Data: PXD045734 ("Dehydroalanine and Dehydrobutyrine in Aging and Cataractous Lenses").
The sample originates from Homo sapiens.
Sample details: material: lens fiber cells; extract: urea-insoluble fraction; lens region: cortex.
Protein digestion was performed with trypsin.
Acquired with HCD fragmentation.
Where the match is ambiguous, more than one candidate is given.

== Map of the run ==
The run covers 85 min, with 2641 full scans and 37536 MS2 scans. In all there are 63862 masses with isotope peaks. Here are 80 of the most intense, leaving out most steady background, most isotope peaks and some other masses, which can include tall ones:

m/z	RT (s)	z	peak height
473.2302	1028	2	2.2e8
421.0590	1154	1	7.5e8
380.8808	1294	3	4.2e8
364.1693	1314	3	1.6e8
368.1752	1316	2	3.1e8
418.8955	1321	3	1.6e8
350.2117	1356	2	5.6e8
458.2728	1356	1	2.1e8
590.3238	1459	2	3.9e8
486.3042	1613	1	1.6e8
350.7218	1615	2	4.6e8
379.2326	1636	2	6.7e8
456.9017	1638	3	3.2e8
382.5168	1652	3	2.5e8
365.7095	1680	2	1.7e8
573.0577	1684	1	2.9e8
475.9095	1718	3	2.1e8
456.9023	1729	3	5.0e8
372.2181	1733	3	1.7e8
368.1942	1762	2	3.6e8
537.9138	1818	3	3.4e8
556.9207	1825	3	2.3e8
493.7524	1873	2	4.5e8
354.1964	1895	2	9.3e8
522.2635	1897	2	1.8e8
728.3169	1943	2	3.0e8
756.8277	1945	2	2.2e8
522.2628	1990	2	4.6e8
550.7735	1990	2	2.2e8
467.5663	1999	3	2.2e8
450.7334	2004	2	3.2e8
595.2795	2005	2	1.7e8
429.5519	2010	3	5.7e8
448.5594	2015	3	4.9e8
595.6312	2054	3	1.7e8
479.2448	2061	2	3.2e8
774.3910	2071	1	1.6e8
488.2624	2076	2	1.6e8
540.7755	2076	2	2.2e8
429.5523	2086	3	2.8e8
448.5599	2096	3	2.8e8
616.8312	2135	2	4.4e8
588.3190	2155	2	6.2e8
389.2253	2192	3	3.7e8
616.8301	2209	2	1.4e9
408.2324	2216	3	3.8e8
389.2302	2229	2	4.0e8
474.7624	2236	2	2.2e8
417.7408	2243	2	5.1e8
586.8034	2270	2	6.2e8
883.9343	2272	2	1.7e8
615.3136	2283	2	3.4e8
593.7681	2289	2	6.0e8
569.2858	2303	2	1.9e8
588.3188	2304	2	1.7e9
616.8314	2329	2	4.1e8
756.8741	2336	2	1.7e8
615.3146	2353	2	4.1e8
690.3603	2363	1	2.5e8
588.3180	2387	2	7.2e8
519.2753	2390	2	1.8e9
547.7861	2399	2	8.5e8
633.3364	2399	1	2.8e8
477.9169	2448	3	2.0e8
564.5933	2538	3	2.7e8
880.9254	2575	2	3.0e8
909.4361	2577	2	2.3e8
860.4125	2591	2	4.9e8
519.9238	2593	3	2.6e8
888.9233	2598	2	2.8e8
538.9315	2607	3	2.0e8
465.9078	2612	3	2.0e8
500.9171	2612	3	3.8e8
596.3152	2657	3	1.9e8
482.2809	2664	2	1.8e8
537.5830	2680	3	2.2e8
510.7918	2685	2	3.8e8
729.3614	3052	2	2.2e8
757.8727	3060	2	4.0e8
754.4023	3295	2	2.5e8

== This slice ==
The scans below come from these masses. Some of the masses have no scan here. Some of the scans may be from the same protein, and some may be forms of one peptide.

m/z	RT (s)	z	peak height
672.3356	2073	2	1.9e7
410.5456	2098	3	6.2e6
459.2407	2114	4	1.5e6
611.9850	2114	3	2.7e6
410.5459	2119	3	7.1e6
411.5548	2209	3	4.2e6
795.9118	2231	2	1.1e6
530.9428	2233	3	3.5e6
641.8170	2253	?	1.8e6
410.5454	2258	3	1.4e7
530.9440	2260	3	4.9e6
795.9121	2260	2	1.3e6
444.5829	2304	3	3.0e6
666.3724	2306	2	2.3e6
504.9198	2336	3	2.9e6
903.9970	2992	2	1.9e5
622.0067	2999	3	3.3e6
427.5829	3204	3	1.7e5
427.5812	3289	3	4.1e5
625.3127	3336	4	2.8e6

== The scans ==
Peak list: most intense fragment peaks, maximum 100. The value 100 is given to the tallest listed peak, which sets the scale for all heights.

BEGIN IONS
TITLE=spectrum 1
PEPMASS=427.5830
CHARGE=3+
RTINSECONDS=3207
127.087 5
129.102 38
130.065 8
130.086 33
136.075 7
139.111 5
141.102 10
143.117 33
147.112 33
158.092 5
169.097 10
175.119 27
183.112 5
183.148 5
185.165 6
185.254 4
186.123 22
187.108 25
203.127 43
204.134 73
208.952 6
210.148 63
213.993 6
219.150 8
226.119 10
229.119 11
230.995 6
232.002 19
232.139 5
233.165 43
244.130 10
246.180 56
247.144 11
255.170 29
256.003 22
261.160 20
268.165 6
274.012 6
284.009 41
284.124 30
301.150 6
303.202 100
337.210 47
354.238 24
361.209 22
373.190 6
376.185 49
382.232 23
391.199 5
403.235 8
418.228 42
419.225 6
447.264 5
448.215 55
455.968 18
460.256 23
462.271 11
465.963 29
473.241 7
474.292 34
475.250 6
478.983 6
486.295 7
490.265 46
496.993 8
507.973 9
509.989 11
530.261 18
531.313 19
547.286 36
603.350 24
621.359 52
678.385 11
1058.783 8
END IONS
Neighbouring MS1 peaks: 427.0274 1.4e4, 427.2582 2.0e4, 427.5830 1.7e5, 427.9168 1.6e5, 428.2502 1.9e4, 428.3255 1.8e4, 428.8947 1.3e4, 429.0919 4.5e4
Potential peptides:
* [+57.0215]-DKFVIFLDVK	70%
* other	30%
From: Alpha-crystallin A chain (CRYAA, P02489), if the peptide is right
Peaks accounted for: 129.102: y1-H2O; 130.086: y1-NH3; 147.112: y1; 246.180: y2; 284.124: b2-NH3; 301.150: b2; 361.209: y3; 376.185: int(FLD); 448.215: b3; 474.292: y4; 530.261: b4-NH3; 547.286: b4; 603.350: y5-H2O; 621.359: y5

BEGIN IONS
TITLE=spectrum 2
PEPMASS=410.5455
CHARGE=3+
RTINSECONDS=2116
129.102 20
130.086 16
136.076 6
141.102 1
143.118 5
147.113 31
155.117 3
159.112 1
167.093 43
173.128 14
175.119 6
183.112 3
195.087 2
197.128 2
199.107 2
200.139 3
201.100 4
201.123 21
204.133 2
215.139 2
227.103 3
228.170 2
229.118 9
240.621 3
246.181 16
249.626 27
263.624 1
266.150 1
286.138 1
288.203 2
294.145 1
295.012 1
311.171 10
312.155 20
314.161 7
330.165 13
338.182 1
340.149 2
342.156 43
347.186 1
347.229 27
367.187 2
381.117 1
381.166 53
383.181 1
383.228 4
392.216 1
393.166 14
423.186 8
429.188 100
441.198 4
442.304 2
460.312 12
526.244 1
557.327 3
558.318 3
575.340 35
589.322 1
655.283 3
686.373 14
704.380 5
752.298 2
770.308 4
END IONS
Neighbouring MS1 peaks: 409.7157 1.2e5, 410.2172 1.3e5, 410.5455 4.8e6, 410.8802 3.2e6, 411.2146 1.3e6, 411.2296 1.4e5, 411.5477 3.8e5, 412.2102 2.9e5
Potential peptides:
* [+57.0215]-HFSPEDLTVK	65%
* H[+57.0215]FSPEDLTVK	25%
Positional isomers that this scan does not fully resolve.
From: Alpha-crystallin A chain (CRYAA, P02489)
Fragments explained for the first candidate: 129.102: y1-H2O; 130.086: y1-NH3; 147.113: y1; 167.093: a1; 173.128: int(TV-CO); 183.112: int(TV-H2O); 195.087: b1; 197.128: int(LT-H2O); 199.107: int(PE-CO); 201.123: int(TV); 215.139: int(LT); 227.103: int(PE); 228.170: y2-H2O; 229.118: int(DL); 246.181: y2; 263.624: b4++; 312.155: int(DLT-H2O); 314.161: a2; 330.165: int(DLT); 342.156: b2; 347.229: y3; 392.216: y7-H2O++; 429.188: b3; 442.304: y4-H2O; 460.312: y4; 526.244: b4; 557.327: y5-H2O; 558.318: y5-NH3; 575.340: y5; 655.283: b5; 686.373: y6-H2O; 704.380: y6; 752.298: b6-H2O; 770.308: b6

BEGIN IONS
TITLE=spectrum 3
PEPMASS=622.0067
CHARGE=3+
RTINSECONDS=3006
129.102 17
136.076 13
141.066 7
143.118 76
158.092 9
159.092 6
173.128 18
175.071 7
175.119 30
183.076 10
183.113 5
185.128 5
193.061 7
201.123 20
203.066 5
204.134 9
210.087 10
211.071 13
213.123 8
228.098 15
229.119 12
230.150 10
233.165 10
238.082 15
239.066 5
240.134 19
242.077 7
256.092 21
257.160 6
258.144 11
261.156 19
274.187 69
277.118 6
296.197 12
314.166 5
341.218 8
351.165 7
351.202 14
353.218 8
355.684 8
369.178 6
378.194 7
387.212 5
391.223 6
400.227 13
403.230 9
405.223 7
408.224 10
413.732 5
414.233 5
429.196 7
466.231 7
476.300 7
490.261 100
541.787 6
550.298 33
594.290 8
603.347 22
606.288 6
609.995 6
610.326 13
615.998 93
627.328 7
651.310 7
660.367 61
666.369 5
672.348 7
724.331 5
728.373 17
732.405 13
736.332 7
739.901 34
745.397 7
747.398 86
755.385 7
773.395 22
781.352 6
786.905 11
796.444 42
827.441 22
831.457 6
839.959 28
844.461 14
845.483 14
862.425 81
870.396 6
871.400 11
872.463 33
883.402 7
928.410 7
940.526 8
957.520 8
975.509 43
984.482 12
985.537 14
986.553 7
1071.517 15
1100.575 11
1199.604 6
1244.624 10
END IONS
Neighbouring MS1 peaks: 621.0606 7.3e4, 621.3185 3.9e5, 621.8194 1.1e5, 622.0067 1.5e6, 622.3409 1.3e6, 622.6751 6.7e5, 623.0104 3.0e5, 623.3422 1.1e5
Potential peptides:
* [+57.0215]-QSLFRTVLDSGISEVR	40%
* other	60%
From: Alpha-crystallin A chain (CRYAA, P02489), if the peptide is right
Peaks accounted for: 158.092: a1; 173.128: int(SL-CO); 175.071: int(DS-CO); 175.119: y1; 183.113: int(SL-H2O); 201.123: int(SL); 203.066: int(DS); 229.119: int(LD); 240.134: int(SGI-H2O); 256.092: b2-NH3; 257.160: y2-NH3; 258.144: int(SGI); 274.187: y2; 369.178: b3-NH3; 387.212: int(FRT-H2O); 403.230: y3; 405.223: int(FRT); 490.261: y4; 550.298: b9-H2O++; 603.347: y5; 615.998: precursor-H2O+++; 660.367: y6; 666.369: y12++; 672.348: b5-NH3; 739.901: y13++; 747.398: y7; 773.395: b6-NH3; 786.905: b14-H2O++; 796.444: y14++; 839.959: y15++; 862.425: y8; 872.463: b7-NH3; 975.509: y9; 985.537: b8-NH3; 1100.575: b9-NH3; 1244.624: b11-NH3

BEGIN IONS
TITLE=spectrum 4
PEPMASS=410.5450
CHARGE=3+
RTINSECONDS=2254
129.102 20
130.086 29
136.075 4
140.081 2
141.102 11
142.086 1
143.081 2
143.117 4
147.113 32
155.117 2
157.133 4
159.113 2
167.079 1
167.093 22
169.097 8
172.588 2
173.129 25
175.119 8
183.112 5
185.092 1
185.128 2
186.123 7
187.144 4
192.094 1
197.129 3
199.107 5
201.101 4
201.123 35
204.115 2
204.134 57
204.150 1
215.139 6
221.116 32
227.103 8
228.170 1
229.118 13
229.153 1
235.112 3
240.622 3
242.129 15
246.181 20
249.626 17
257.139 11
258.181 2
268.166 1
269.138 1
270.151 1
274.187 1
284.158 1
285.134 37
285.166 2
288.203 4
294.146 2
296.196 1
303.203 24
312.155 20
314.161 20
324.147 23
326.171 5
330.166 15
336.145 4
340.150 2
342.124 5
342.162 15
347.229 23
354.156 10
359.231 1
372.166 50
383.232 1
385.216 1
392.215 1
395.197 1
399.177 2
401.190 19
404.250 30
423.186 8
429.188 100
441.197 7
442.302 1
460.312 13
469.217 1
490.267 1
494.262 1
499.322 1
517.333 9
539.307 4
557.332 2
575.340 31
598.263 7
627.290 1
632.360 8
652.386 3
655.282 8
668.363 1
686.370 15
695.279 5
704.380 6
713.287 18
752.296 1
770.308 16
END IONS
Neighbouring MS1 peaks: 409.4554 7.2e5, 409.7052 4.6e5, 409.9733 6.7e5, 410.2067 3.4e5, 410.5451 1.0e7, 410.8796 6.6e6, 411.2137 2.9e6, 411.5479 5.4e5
Potential peptides:
* [+57.0215]-HFSPEDLTVK	45%
* HFSPE[+57.0215]DLTVK	10%
* H[+57.0215]FSPEDLTVK	5%
* other	40%
Positional isomers that this scan does not fully resolve.
From: Alpha-crystallin A chain (CRYAA, P02489), if the peptide is right
Fragments explained for the first candidate: 129.102: y1-H2O; 130.086: y1-NH3; 147.113: y1; 167.093: a1; 228.170: y2-H2O; 229.153: y2-NH3; 246.181: y2; 312.155: int(DLT-H2O); 314.161: a2; 324.147: b2-H2O; 330.166: int(DLT); 347.229: y3; 392.215: y7-H2O++; 401.190: a3; 429.188: b3; 442.302: y4-H2O; 460.312: y4; 557.332: y5-H2O; 575.340: y5; 627.290: a5; 655.282: b5; 686.370: y6-H2O; 704.380: y6; 752.296: b6-H2O; 770.308: b6

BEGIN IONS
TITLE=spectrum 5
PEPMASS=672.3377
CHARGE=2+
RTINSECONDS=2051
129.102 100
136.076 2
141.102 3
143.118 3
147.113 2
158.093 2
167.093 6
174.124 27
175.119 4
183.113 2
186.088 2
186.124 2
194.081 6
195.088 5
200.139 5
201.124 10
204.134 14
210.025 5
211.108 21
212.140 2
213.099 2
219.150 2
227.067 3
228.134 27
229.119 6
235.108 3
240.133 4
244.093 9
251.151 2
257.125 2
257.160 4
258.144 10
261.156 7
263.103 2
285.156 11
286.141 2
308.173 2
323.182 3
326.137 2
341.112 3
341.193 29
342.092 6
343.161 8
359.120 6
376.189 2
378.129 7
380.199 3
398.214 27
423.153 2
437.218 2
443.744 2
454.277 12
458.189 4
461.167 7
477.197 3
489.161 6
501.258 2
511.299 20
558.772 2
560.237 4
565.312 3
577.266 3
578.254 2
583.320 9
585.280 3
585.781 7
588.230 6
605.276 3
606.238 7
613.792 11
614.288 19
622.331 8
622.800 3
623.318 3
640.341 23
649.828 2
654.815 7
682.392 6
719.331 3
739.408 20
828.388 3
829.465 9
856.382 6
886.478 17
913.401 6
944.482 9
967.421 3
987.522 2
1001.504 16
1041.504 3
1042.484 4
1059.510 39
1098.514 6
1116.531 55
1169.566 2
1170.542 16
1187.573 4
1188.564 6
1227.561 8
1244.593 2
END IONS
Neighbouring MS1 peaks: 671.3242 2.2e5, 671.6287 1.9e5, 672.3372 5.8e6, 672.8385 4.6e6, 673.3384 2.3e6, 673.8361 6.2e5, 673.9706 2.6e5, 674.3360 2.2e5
Potential peptides: no reliable match

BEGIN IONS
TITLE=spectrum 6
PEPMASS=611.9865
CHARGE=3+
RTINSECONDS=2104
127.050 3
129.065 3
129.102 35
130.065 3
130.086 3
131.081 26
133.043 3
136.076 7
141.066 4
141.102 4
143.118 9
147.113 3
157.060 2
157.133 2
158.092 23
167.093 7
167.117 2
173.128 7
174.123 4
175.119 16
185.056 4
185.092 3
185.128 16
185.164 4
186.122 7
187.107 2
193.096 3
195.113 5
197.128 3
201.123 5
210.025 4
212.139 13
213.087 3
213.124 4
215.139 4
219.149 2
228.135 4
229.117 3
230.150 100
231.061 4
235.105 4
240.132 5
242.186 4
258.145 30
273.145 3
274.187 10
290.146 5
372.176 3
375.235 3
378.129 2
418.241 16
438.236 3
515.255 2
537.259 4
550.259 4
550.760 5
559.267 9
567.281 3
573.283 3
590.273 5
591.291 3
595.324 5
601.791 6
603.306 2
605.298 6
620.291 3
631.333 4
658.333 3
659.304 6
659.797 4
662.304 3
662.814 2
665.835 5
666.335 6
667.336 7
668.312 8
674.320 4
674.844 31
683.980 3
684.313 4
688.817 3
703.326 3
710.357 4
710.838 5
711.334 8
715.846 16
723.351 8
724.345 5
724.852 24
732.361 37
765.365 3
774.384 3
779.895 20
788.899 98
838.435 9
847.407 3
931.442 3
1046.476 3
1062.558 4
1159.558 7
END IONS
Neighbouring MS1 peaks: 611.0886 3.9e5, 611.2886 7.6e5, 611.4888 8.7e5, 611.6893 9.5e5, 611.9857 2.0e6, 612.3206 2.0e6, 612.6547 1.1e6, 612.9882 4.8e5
Potential peptides:
* [+57.0215]-TVLDSGISEVRSDRDK	80%
* other	20%
From: Alpha-crystallin A chain (CRYAA, P02489), if the peptide is right
Peaks accounted for: 129.102: y1-H2O; 130.086: y1-NH3; 131.081: a1; 147.113: y1; 173.128: int(IS-CO); 201.123: int(IS); 229.117: int(LD); 230.150: a2; 240.132: b2-H2O; 258.145: b2; 418.241: y3; 438.236: y7++; 515.255: y4-H2O; 573.283: b5; 620.291: y5; 631.333: y11++; 665.835: y12-H2O++; 666.335: y12-NH3++; 674.844: y12++; 723.351: y13-H2O++; 732.361: y13++; 779.895: y14-H2O++; 788.899: y14++; 838.435: y15++

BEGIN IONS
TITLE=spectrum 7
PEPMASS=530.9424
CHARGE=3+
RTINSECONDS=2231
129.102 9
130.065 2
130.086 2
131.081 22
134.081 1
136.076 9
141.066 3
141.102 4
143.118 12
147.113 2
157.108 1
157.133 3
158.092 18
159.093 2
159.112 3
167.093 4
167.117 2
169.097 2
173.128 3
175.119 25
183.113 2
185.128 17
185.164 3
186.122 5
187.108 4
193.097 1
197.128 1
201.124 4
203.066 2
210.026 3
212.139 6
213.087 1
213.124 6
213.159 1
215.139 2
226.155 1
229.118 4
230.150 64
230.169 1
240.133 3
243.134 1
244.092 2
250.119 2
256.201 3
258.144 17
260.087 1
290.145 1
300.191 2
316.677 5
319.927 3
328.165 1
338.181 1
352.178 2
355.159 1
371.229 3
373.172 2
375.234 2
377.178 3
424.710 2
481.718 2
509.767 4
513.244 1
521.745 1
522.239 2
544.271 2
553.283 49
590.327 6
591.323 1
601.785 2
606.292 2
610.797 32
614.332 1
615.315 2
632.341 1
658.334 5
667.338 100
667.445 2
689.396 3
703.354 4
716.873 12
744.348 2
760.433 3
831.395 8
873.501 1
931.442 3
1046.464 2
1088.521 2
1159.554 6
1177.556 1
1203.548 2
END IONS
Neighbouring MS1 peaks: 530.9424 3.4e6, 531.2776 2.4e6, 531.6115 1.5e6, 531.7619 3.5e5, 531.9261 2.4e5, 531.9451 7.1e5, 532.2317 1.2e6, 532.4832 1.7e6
Potential peptides:
* [+57.0215]-TVLDSGISEVRSDR	85%
* other	15%
From: Alpha-crystallin A chain (CRYAA, P02489)
Peaks accounted for: 131.081: a1; 157.108: y1-H2O; 158.092: y1-NH3; 173.128: int(IS-CO); 175.119: y1; 183.113: int(IS-H2O); 185.164: int(VL-CO); 201.124: int(IS); 203.066: int(DS); 213.159: int(VL); 229.118: int(LD); 230.150: a2; 240.133: b2-H2O; 258.144: b2; 260.087: int(DSG); 290.145: y2; 316.677: y5++; 371.229: b3; 373.172: int(LDSG); 377.178: y3; 424.710: y7++; 509.767: y9++; 553.283: y10++; 601.785: y11-H2O++; 610.797: y11++; 614.332: y5-H2O; 615.315: y5-NH3; 632.341: y5; 658.334: y12-H2O++; 667.338: y12++; 716.873: y13++; 831.395: y7-NH3; 1203.548: y11-NH3

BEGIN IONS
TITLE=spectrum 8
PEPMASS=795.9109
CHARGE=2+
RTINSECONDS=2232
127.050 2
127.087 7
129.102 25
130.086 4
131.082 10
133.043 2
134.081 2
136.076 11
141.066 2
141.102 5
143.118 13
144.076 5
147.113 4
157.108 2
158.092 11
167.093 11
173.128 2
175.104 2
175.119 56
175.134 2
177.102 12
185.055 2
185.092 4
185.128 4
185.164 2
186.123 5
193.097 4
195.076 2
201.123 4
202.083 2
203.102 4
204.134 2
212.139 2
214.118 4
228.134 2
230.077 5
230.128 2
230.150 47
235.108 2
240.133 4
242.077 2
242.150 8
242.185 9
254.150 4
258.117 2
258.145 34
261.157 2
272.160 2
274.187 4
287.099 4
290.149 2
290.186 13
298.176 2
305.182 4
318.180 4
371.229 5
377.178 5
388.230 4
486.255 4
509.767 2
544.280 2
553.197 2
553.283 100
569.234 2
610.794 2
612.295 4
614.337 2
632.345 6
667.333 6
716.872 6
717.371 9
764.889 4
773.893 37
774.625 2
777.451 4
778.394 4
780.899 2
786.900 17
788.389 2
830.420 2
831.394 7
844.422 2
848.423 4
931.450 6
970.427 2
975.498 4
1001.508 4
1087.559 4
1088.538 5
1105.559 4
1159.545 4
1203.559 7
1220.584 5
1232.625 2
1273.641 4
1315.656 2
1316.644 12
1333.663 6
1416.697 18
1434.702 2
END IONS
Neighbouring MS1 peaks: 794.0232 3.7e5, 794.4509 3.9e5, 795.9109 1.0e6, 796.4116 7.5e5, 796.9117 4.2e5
The same neutral mass as scan 7, in a different charge state and at about the same time. The peaks in common include scan 7's y2, y3, y5, y9++, y10++, y11++, y12++ and y13++.
Potential peptides:
* [+57.0215]-TVLDSGISEVRSDR	85%
* other	15%
From: Alpha-crystallin A chain (CRYAA, P02489)
Peaks accounted for: 131.082: a1; 157.108: y1-H2O; 158.092: y1-NH3; 173.128: int(IS-CO); 175.119: y1; 201.123: int(IS); 230.150: a2; 240.133: b2-H2O; 258.145: b2; 290.149: y2; 371.229: b3; 377.178: y3; 486.255: b4; 509.767: y9++; 544.280: y10-H2O++; 553.283: y10++; 610.794: y11++; 612.295: b6-H2O; 614.337: y5-H2O; 632.345: y5; 667.333: y12++; 716.872: y13++; 717.371: y13++ iso1; 786.900: precursor-H2O++; 830.420: b8; 831.394: y7-NH3; 848.423: y7; 1001.508: y9-NH3; 1087.559: y10-H2O; 1088.538: y10-NH3; 1105.559: y10; 1203.559: y11-NH3; 1220.584: y11; 1315.656: y12-H2O; 1316.644: y12-NH3; 1333.663: y12; 1416.697: b13

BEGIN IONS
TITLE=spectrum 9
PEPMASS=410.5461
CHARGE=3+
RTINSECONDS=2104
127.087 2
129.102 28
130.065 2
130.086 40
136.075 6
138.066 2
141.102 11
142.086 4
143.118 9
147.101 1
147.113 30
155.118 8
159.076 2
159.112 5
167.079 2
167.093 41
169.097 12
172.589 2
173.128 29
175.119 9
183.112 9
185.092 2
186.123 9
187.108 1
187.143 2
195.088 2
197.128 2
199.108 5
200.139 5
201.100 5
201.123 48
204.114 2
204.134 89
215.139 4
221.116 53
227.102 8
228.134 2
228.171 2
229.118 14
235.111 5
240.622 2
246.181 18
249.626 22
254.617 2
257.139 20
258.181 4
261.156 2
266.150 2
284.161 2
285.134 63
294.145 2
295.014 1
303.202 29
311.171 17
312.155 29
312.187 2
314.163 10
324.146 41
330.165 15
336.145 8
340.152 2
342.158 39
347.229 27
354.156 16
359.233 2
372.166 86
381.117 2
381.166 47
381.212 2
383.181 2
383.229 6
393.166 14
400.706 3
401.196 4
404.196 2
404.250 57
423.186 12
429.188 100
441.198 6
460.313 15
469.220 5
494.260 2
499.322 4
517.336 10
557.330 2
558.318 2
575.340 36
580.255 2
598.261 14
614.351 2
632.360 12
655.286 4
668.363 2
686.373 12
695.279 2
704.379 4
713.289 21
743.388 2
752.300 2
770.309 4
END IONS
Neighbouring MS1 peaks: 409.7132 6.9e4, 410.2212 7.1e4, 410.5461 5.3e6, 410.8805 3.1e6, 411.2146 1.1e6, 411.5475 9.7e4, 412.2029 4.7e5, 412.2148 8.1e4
Potential peptides:
* HFSPE[+57.0215]DLTVK	20%
* HFSPED[+57.0215]LTVK	20%
* [+57.0215]-HFSPEDLTVK	15%
* HFSPEDLTVK[+57.0215]	5%
* other	40%
Positional isomers that this scan does not fully resolve.
From: Alpha-crystallin A chain (CRYAA, P02489), if the peptide is right
Fragments explained for the first candidate: 129.102: y1-H2O; 130.086: y1-NH3; 147.113: y1; 228.171: y2-H2O; 235.111: b4++; 246.181: y2; 257.139: a2; 285.134: b2; 312.155: int(DLT-H2O); 330.165: int(DLT); 347.229: y3; 354.156: b3-H2O; 372.166: b3; 460.313: y4; 469.220: b4; 557.330: y5-H2O; 558.318: y5-NH3; 575.340: y5; 655.286: b5; 743.388: y6-H2O; 752.300: b6-H2O; 770.309: b6

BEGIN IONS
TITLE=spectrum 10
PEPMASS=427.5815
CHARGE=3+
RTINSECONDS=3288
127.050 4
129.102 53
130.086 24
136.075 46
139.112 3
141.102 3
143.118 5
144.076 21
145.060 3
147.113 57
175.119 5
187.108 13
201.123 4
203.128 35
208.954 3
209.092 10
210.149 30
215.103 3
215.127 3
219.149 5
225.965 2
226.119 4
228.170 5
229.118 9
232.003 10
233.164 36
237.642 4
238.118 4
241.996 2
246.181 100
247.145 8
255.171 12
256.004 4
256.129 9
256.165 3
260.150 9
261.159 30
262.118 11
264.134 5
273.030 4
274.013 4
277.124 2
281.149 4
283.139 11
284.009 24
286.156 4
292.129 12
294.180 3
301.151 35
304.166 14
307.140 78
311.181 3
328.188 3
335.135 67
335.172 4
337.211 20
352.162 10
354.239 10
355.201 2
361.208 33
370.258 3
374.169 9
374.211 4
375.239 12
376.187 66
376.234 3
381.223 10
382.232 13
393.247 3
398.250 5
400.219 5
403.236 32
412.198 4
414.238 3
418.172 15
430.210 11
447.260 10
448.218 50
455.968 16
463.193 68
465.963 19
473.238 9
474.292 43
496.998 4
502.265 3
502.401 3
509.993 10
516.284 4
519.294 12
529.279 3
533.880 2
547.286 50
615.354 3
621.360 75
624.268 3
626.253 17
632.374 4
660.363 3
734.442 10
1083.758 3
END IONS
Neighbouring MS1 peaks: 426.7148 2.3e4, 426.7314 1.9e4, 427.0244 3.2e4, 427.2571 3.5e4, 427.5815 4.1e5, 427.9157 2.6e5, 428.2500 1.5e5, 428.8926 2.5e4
Potential peptides:
* [+57.0215]-DKFVIFLDVK	70%
* other	30%
From: Alpha-crystallin A chain (CRYAA, P02489), if the peptide is right
Peaks accounted for: 129.102: y1-H2O; 130.086: y1-NH3; 145.060: a1; 147.113: y1; 228.170: y2-H2O; 246.181: y2; 283.139: b2-H2O; 301.151: b2; 311.181: y5++; 328.188: int(LDV); 361.208: y3; 375.239: int(KFV); 376.187: int(FLD); 430.210: b3-H2O; 448.218: b3; 474.292: y4; 519.294: a4; 529.279: b4-H2O; 547.286: b4; 621.360: y5; 734.442: y6

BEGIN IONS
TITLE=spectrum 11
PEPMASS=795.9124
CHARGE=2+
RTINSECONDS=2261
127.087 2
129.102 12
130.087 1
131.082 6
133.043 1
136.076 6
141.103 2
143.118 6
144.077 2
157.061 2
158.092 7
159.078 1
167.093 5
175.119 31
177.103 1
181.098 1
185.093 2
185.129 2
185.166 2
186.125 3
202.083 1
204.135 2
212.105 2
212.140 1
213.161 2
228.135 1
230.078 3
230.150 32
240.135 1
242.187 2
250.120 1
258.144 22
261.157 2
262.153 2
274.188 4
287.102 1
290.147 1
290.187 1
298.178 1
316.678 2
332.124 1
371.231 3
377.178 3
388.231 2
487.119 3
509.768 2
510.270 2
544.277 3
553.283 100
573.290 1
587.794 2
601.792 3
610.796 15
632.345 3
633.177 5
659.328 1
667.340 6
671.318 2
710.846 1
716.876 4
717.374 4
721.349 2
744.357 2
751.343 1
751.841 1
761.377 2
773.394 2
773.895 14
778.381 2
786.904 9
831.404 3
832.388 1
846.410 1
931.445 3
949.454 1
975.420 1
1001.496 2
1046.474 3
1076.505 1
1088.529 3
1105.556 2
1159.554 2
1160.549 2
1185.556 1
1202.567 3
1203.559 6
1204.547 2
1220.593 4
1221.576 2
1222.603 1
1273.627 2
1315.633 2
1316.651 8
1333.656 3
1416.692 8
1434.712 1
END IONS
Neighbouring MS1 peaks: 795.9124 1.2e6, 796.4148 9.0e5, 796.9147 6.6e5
The same precursor as scan 8 and at about the same time. The peaks in common include that scan's y9++, y10, y10++, y11, y11++, y12, y12++ and y13++.
Potential peptides:
* [+57.0215]-TVLDSGISEVRSDR	90%
From: Alpha-crystallin A chain (CRYAA, P02489)
Peaks accounted for: 131.082: a1; 158.092: y1-NH3; 159.078: b1; 175.119: y1; 185.166: int(VL-CO); 213.161: int(VL); 230.150: a2; 240.135: b2-H2O; 258.144: b2; 290.147: y2; 371.231: b3; 377.178: y3; 509.768: y9++; 510.270: y9++ iso1; 544.277: y10-H2O++; 553.283: y10++; 573.290: b5; 601.792: y11-H2O++; 610.796: y11++; 632.345: y5; 667.340: y12++; 716.876: y13++; 717.374: y13++ iso1; 744.357: y6-NH3; 761.377: y6; 786.904: precursor-H2O++; 831.404: y7-NH3; 1001.496: y9-NH3; 1088.529: y10-NH3; 1105.556: y10; 1202.567: y11-H2O; 1203.559: y11-NH3; 1220.593: y11; 1316.651: y12-NH3; 1333.656: y12; 1416.692: b13

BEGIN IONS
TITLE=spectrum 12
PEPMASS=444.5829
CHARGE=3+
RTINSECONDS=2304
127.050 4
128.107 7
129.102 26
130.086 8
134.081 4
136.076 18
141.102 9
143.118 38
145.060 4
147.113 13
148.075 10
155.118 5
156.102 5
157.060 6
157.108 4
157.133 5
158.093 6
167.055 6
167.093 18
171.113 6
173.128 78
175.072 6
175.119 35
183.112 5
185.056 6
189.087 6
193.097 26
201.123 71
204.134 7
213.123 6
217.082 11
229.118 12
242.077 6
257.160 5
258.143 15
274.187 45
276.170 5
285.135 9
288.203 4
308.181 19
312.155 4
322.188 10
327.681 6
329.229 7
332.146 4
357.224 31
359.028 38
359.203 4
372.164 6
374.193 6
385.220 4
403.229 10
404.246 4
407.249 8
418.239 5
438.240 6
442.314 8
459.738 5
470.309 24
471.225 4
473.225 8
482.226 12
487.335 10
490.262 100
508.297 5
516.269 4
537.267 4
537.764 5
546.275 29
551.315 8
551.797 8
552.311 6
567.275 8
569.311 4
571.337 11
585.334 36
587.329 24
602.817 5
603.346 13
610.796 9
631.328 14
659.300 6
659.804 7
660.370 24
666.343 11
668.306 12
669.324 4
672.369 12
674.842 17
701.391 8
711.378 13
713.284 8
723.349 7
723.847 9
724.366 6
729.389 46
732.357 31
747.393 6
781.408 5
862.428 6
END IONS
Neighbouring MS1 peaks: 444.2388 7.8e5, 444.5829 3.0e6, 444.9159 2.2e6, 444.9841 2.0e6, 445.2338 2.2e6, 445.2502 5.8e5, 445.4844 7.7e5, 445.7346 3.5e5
Potential peptides:
* RTVLDSGISEVR	99%
From: Alpha-crystallin A chain (CRYAA, P02489)
Peaks accounted for: 157.108: y1-H2O; 158.093: y1-NH3; 175.119: y1; 257.160: y2-NH3; 258.143: int(SGI); 274.187: y2; 327.681: b6-H2O++; 329.229: a3; 357.224: b3; 385.220: y3-H2O; 403.229: y3; 442.314: a4; 470.309: b4; 490.262: y4; 585.334: b5; 603.346: y5; 660.370: y6; 672.369: b6; 701.391: a7; 711.378: b7-H2O; 729.389: b7; 747.393: y7; 862.428: y8

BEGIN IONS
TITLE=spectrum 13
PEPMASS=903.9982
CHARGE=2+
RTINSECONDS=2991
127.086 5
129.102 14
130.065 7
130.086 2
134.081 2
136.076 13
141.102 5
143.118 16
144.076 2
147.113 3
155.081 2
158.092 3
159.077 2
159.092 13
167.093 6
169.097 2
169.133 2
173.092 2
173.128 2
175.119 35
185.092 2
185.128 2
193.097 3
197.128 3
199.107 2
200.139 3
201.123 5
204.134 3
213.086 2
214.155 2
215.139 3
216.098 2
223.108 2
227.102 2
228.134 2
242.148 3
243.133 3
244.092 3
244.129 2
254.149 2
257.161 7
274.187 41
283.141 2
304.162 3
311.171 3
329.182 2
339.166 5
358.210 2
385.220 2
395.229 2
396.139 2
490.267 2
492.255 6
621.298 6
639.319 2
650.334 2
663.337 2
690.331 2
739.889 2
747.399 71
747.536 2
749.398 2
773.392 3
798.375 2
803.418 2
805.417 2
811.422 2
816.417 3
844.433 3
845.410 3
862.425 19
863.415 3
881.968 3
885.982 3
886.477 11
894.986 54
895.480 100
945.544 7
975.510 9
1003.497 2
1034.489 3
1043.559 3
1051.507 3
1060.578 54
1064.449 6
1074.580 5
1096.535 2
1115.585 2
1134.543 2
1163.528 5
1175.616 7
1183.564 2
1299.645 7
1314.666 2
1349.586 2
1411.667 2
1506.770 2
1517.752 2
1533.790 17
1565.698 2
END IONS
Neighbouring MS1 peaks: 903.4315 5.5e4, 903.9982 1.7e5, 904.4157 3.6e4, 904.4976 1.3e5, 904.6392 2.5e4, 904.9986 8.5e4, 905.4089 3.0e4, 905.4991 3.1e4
Against scan 12, this peptide measures about 475.25 Da heavier. Shared peaks include scan 12's y1, y2, y7 and y8. Shifted by that mass: scan 12's b4 to 945.544 (b8 here), b5 to 1060.578 (b9 here).
Potential peptides:
* QSLFRTVLDSGISEVR	99%
From: Alpha-crystallin A chain (CRYAA, P02489)
Peaks accounted for: 158.092: y1-NH3; 173.128: int(SL-CO); 175.119: y1; 201.123: int(SL); 216.098: b2; 257.161: y2-NH3; 274.187: y2; 311.171: b3-H2O; 329.182: b3; 385.220: y3-H2O; 747.399: y7; 862.425: y8; 894.986: precursor-H2O++; 895.480: precursor-NH3++; 945.544: b8; 975.510: y9; 1043.559: b9-NH3; 1060.578: b9; 1074.580: y10; 1175.616: y11; 1533.790: b14

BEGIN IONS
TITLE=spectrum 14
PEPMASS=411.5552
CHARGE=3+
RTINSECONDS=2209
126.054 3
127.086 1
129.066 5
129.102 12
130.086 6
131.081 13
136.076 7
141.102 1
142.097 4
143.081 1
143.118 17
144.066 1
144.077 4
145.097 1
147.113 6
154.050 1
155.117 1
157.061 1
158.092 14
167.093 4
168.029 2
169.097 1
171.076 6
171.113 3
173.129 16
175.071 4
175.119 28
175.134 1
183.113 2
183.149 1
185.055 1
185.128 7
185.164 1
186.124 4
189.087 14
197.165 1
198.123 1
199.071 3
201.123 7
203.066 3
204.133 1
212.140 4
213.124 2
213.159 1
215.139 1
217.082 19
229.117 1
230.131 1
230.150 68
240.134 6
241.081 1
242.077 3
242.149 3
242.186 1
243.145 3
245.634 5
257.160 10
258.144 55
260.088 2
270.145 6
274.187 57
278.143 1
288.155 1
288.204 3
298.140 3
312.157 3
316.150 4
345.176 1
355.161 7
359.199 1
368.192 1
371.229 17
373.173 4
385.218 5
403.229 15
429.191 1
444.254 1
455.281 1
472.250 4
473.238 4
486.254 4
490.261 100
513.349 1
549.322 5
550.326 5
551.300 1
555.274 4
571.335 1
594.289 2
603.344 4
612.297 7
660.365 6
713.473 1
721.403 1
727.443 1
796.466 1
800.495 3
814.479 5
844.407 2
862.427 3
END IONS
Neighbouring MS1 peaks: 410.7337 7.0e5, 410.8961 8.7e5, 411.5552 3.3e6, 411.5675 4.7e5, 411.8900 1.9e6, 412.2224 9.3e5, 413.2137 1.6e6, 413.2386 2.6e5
Against scan 12, the neutral mass is about 99.08 Da lighter. Shared peaks include that scan's y1, y2, y3, y4, y5, y6 and y8. Shifted by that mass: that scan's b3 to 258.144 (b2 here), b4 to 371.229 (b3 here), b5 to 486.254 (b4 here).
Potential peptides:
* [+57.0215]-TVLDSGISEVR	70%
* other	30%
From: Alpha-crystallin A chain (CRYAA, P02489), if the peptide is right
Peaks accounted for: 131.081: a1; 143.118: int(GI-CO); 158.092: y1-NH3; 171.113: int(GI); 173.129: int(IS-CO); 175.071: int(DS-CO); 175.119: y1; 183.113: int(IS-H2O); 185.055: int(DS-H2O); 185.164: int(VL-CO); 189.087: int(SE-CO); 199.071: int(SE-H2O); 201.123: int(IS); 203.066: int(DS); 213.159: int(VL); 217.082: int(SE); 229.117: int(LD); 230.150: a2; 240.134: b2-H2O; 242.077: int(DSG-H2O); 245.634: y4++; 257.160: y2-NH3; 258.144: b2; 260.088: int(DSG); 274.187: y2; 298.140: int(LDS-H2O); 316.150: int(LDS); 345.176: int(SGIS); 371.229: b3; 373.173: int(LDSG); 385.218: y3-H2O; 403.229: y3; 472.250: y4-H2O; 473.238: y4-NH3; 486.254: b4; 490.261: y4; 555.274: b5-H2O; 603.344: y5; 612.297: b6-H2O; 660.365: y6; 844.407: y8-H2O; 862.427: y8

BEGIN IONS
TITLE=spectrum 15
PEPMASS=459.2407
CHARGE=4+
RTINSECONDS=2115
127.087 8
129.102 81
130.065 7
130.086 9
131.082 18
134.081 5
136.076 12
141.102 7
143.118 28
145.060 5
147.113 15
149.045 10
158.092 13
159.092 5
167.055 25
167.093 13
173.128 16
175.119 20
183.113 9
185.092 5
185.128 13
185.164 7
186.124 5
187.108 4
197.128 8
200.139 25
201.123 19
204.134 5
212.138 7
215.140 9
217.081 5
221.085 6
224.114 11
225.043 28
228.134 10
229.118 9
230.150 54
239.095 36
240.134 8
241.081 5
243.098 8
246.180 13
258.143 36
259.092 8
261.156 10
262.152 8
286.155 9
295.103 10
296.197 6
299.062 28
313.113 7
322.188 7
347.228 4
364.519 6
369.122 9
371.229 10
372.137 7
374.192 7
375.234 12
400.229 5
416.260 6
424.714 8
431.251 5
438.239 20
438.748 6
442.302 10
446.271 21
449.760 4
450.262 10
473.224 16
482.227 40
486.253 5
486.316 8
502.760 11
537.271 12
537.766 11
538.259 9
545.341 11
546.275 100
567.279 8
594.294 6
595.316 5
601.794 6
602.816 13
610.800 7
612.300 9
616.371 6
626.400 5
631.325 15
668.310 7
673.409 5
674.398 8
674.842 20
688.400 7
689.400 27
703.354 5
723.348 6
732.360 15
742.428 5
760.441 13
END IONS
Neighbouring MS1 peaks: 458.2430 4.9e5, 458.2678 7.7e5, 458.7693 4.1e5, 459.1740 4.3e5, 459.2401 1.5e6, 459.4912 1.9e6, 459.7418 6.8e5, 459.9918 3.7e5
Compared with scan 11, this peptide measures about 243.12 Da heavier. The peaks in common include that scan's b2 and b3. Moved by the same mass, divided by the ion's charge: scan 11's y9++ to 631.325 (y11++ here), y10++ to 674.842 (y12++ here), y11++ to 732.360 (y13++ here).
Potential peptides:
* [+57.0215]-TVLDSGISEVRSDRDK	60%
* other	40%
From: Alpha-crystallin A chain (CRYAA, P02489), if the peptide is right
Peaks accounted for: 129.102: y1-H2O; 130.086: y1-NH3; 131.082: a1; 147.113: y1; 230.150: a2; 240.134: b2-H2O; 258.143: b2; 364.519: y9+++; 371.229: b3; 400.229: y3-H2O; 438.239: y7++; 486.253: b4; 502.760: y8++; 537.271: y9-H2O++; 537.766: y9-NH3++; 546.275: y9++; 594.294: y10-NH3++; 602.816: y10++; 612.300: b6-H2O; 631.325: y11++; 674.842: y12++; 723.348: y13-H2O++; 732.360: y13++

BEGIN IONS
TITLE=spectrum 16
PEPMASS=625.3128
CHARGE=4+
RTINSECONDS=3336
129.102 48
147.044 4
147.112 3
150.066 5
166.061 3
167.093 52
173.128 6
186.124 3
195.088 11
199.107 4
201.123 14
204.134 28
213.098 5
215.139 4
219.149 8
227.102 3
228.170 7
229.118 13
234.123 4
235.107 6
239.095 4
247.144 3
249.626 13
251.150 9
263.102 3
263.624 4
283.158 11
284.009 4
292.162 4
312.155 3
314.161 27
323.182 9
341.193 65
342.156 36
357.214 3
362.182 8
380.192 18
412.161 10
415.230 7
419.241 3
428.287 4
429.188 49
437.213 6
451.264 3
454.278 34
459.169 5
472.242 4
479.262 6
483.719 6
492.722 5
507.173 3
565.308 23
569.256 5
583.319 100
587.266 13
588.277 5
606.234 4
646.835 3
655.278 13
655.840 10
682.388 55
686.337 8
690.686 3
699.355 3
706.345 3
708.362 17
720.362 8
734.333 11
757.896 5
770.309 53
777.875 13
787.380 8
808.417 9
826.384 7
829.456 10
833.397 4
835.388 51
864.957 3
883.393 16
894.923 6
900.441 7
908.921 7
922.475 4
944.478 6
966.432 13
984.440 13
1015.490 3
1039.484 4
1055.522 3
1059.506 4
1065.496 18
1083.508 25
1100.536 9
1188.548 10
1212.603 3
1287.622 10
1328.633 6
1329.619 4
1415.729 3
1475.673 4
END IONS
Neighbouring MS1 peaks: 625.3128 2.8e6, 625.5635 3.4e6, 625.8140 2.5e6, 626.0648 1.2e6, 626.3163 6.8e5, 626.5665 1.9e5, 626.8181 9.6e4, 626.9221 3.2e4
Potential peptides:
* HFSPEDLTVK[+58.0055]VQDDFVEIHGK	45%
* [+58.0055]-HFSPEDLTVKVQDDFVEIHGK	15%
* other	40%
Positional isomers that this scan does not fully resolve.
From: Alpha-crystallin A chain (CRYAA, P02489), if the peptide is right
Fragments explained for the first candidate: 129.102: y1-H2O; 147.112: y1; 186.124: y2-H2O; 204.134: y2; 283.158: y5-H2O++; 292.162: y5++; 323.182: y3-H2O; 341.193: y3; 362.182: int(EIH-H2O); 380.192: int(EIH); 415.230: y7++; 437.213: int(EIHG); 454.278: y4; 479.262: int(VEIH); 565.308: y5-H2O; 583.319: y5; 682.388: y6; 720.362: b12++; 777.875: b13++; 829.456: y7; 835.388: b14++; 908.921: b15++; 944.478: y8; 1055.522: y18-NH3++; 1059.506: y9

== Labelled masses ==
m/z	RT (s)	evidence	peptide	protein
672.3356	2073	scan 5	unknown	-
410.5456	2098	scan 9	HFSPE[+57.0215]DLTVK (only a guess)	CRYAA, if the peptide is right
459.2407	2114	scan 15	[+57.0215]-TVLDSGISEVRSDRDK (uncertain)	CRYAA, if the peptide is right
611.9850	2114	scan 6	[+57.0215]-TVLDSGISEVRSDRDK (uncertain)	CRYAA, if the peptide is right
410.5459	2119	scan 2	[+57.0215]-HFSPEDLTVK (site uncertain)	CRYAA
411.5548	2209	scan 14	[+57.0215]-TVLDSGISEVR (uncertain)	CRYAA, if the peptide is right
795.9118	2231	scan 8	[+57.0215]-TVLDSGISEVRSDR	CRYAA
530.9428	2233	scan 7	[+57.0215]-TVLDSGISEVRSDR	CRYAA
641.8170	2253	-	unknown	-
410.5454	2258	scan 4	[+57.0215]-HFSPEDLTVK (only a guess)	CRYAA, if the peptide is right
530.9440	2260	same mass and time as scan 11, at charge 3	[+57.0215]-TVLDSGISEVRSDR	CRYAA
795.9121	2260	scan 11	[+57.0215]-TVLDSGISEVRSDR	CRYAA
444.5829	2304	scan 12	RTVLDSGISEVR	CRYAA
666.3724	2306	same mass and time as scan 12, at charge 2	RTVLDSGISEVR	CRYAA
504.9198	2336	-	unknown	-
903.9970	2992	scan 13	QSLFRTVLDSGISEVR	CRYAA
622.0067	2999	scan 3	[+57.0215]-QSLFRTVLDSGISEVR (only a guess)	CRYAA, if the peptide is right
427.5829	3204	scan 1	[+57.0215]-DKFVIFLDVK (uncertain)	CRYAA, if the peptide is right
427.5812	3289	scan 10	[+57.0215]-DKFVIFLDVK (uncertain)	CRYAA, if the peptide is right
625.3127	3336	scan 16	HFSPEDLTVK[+58.0055]VQDDFVEIHGK (only a guess)	CRYAA, if the peptide is right

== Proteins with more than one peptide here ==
- Scans 2, 7, 8, 11, 12 and 13: 4 peptides of Alpha-crystallin A chain (CRYAA, P02489). These scans cover residues 50-68 and 79-88 of its 173 residues. Scans 1, 3, 4, 6, 9, 10, 14, 15 and 16 may belong here too.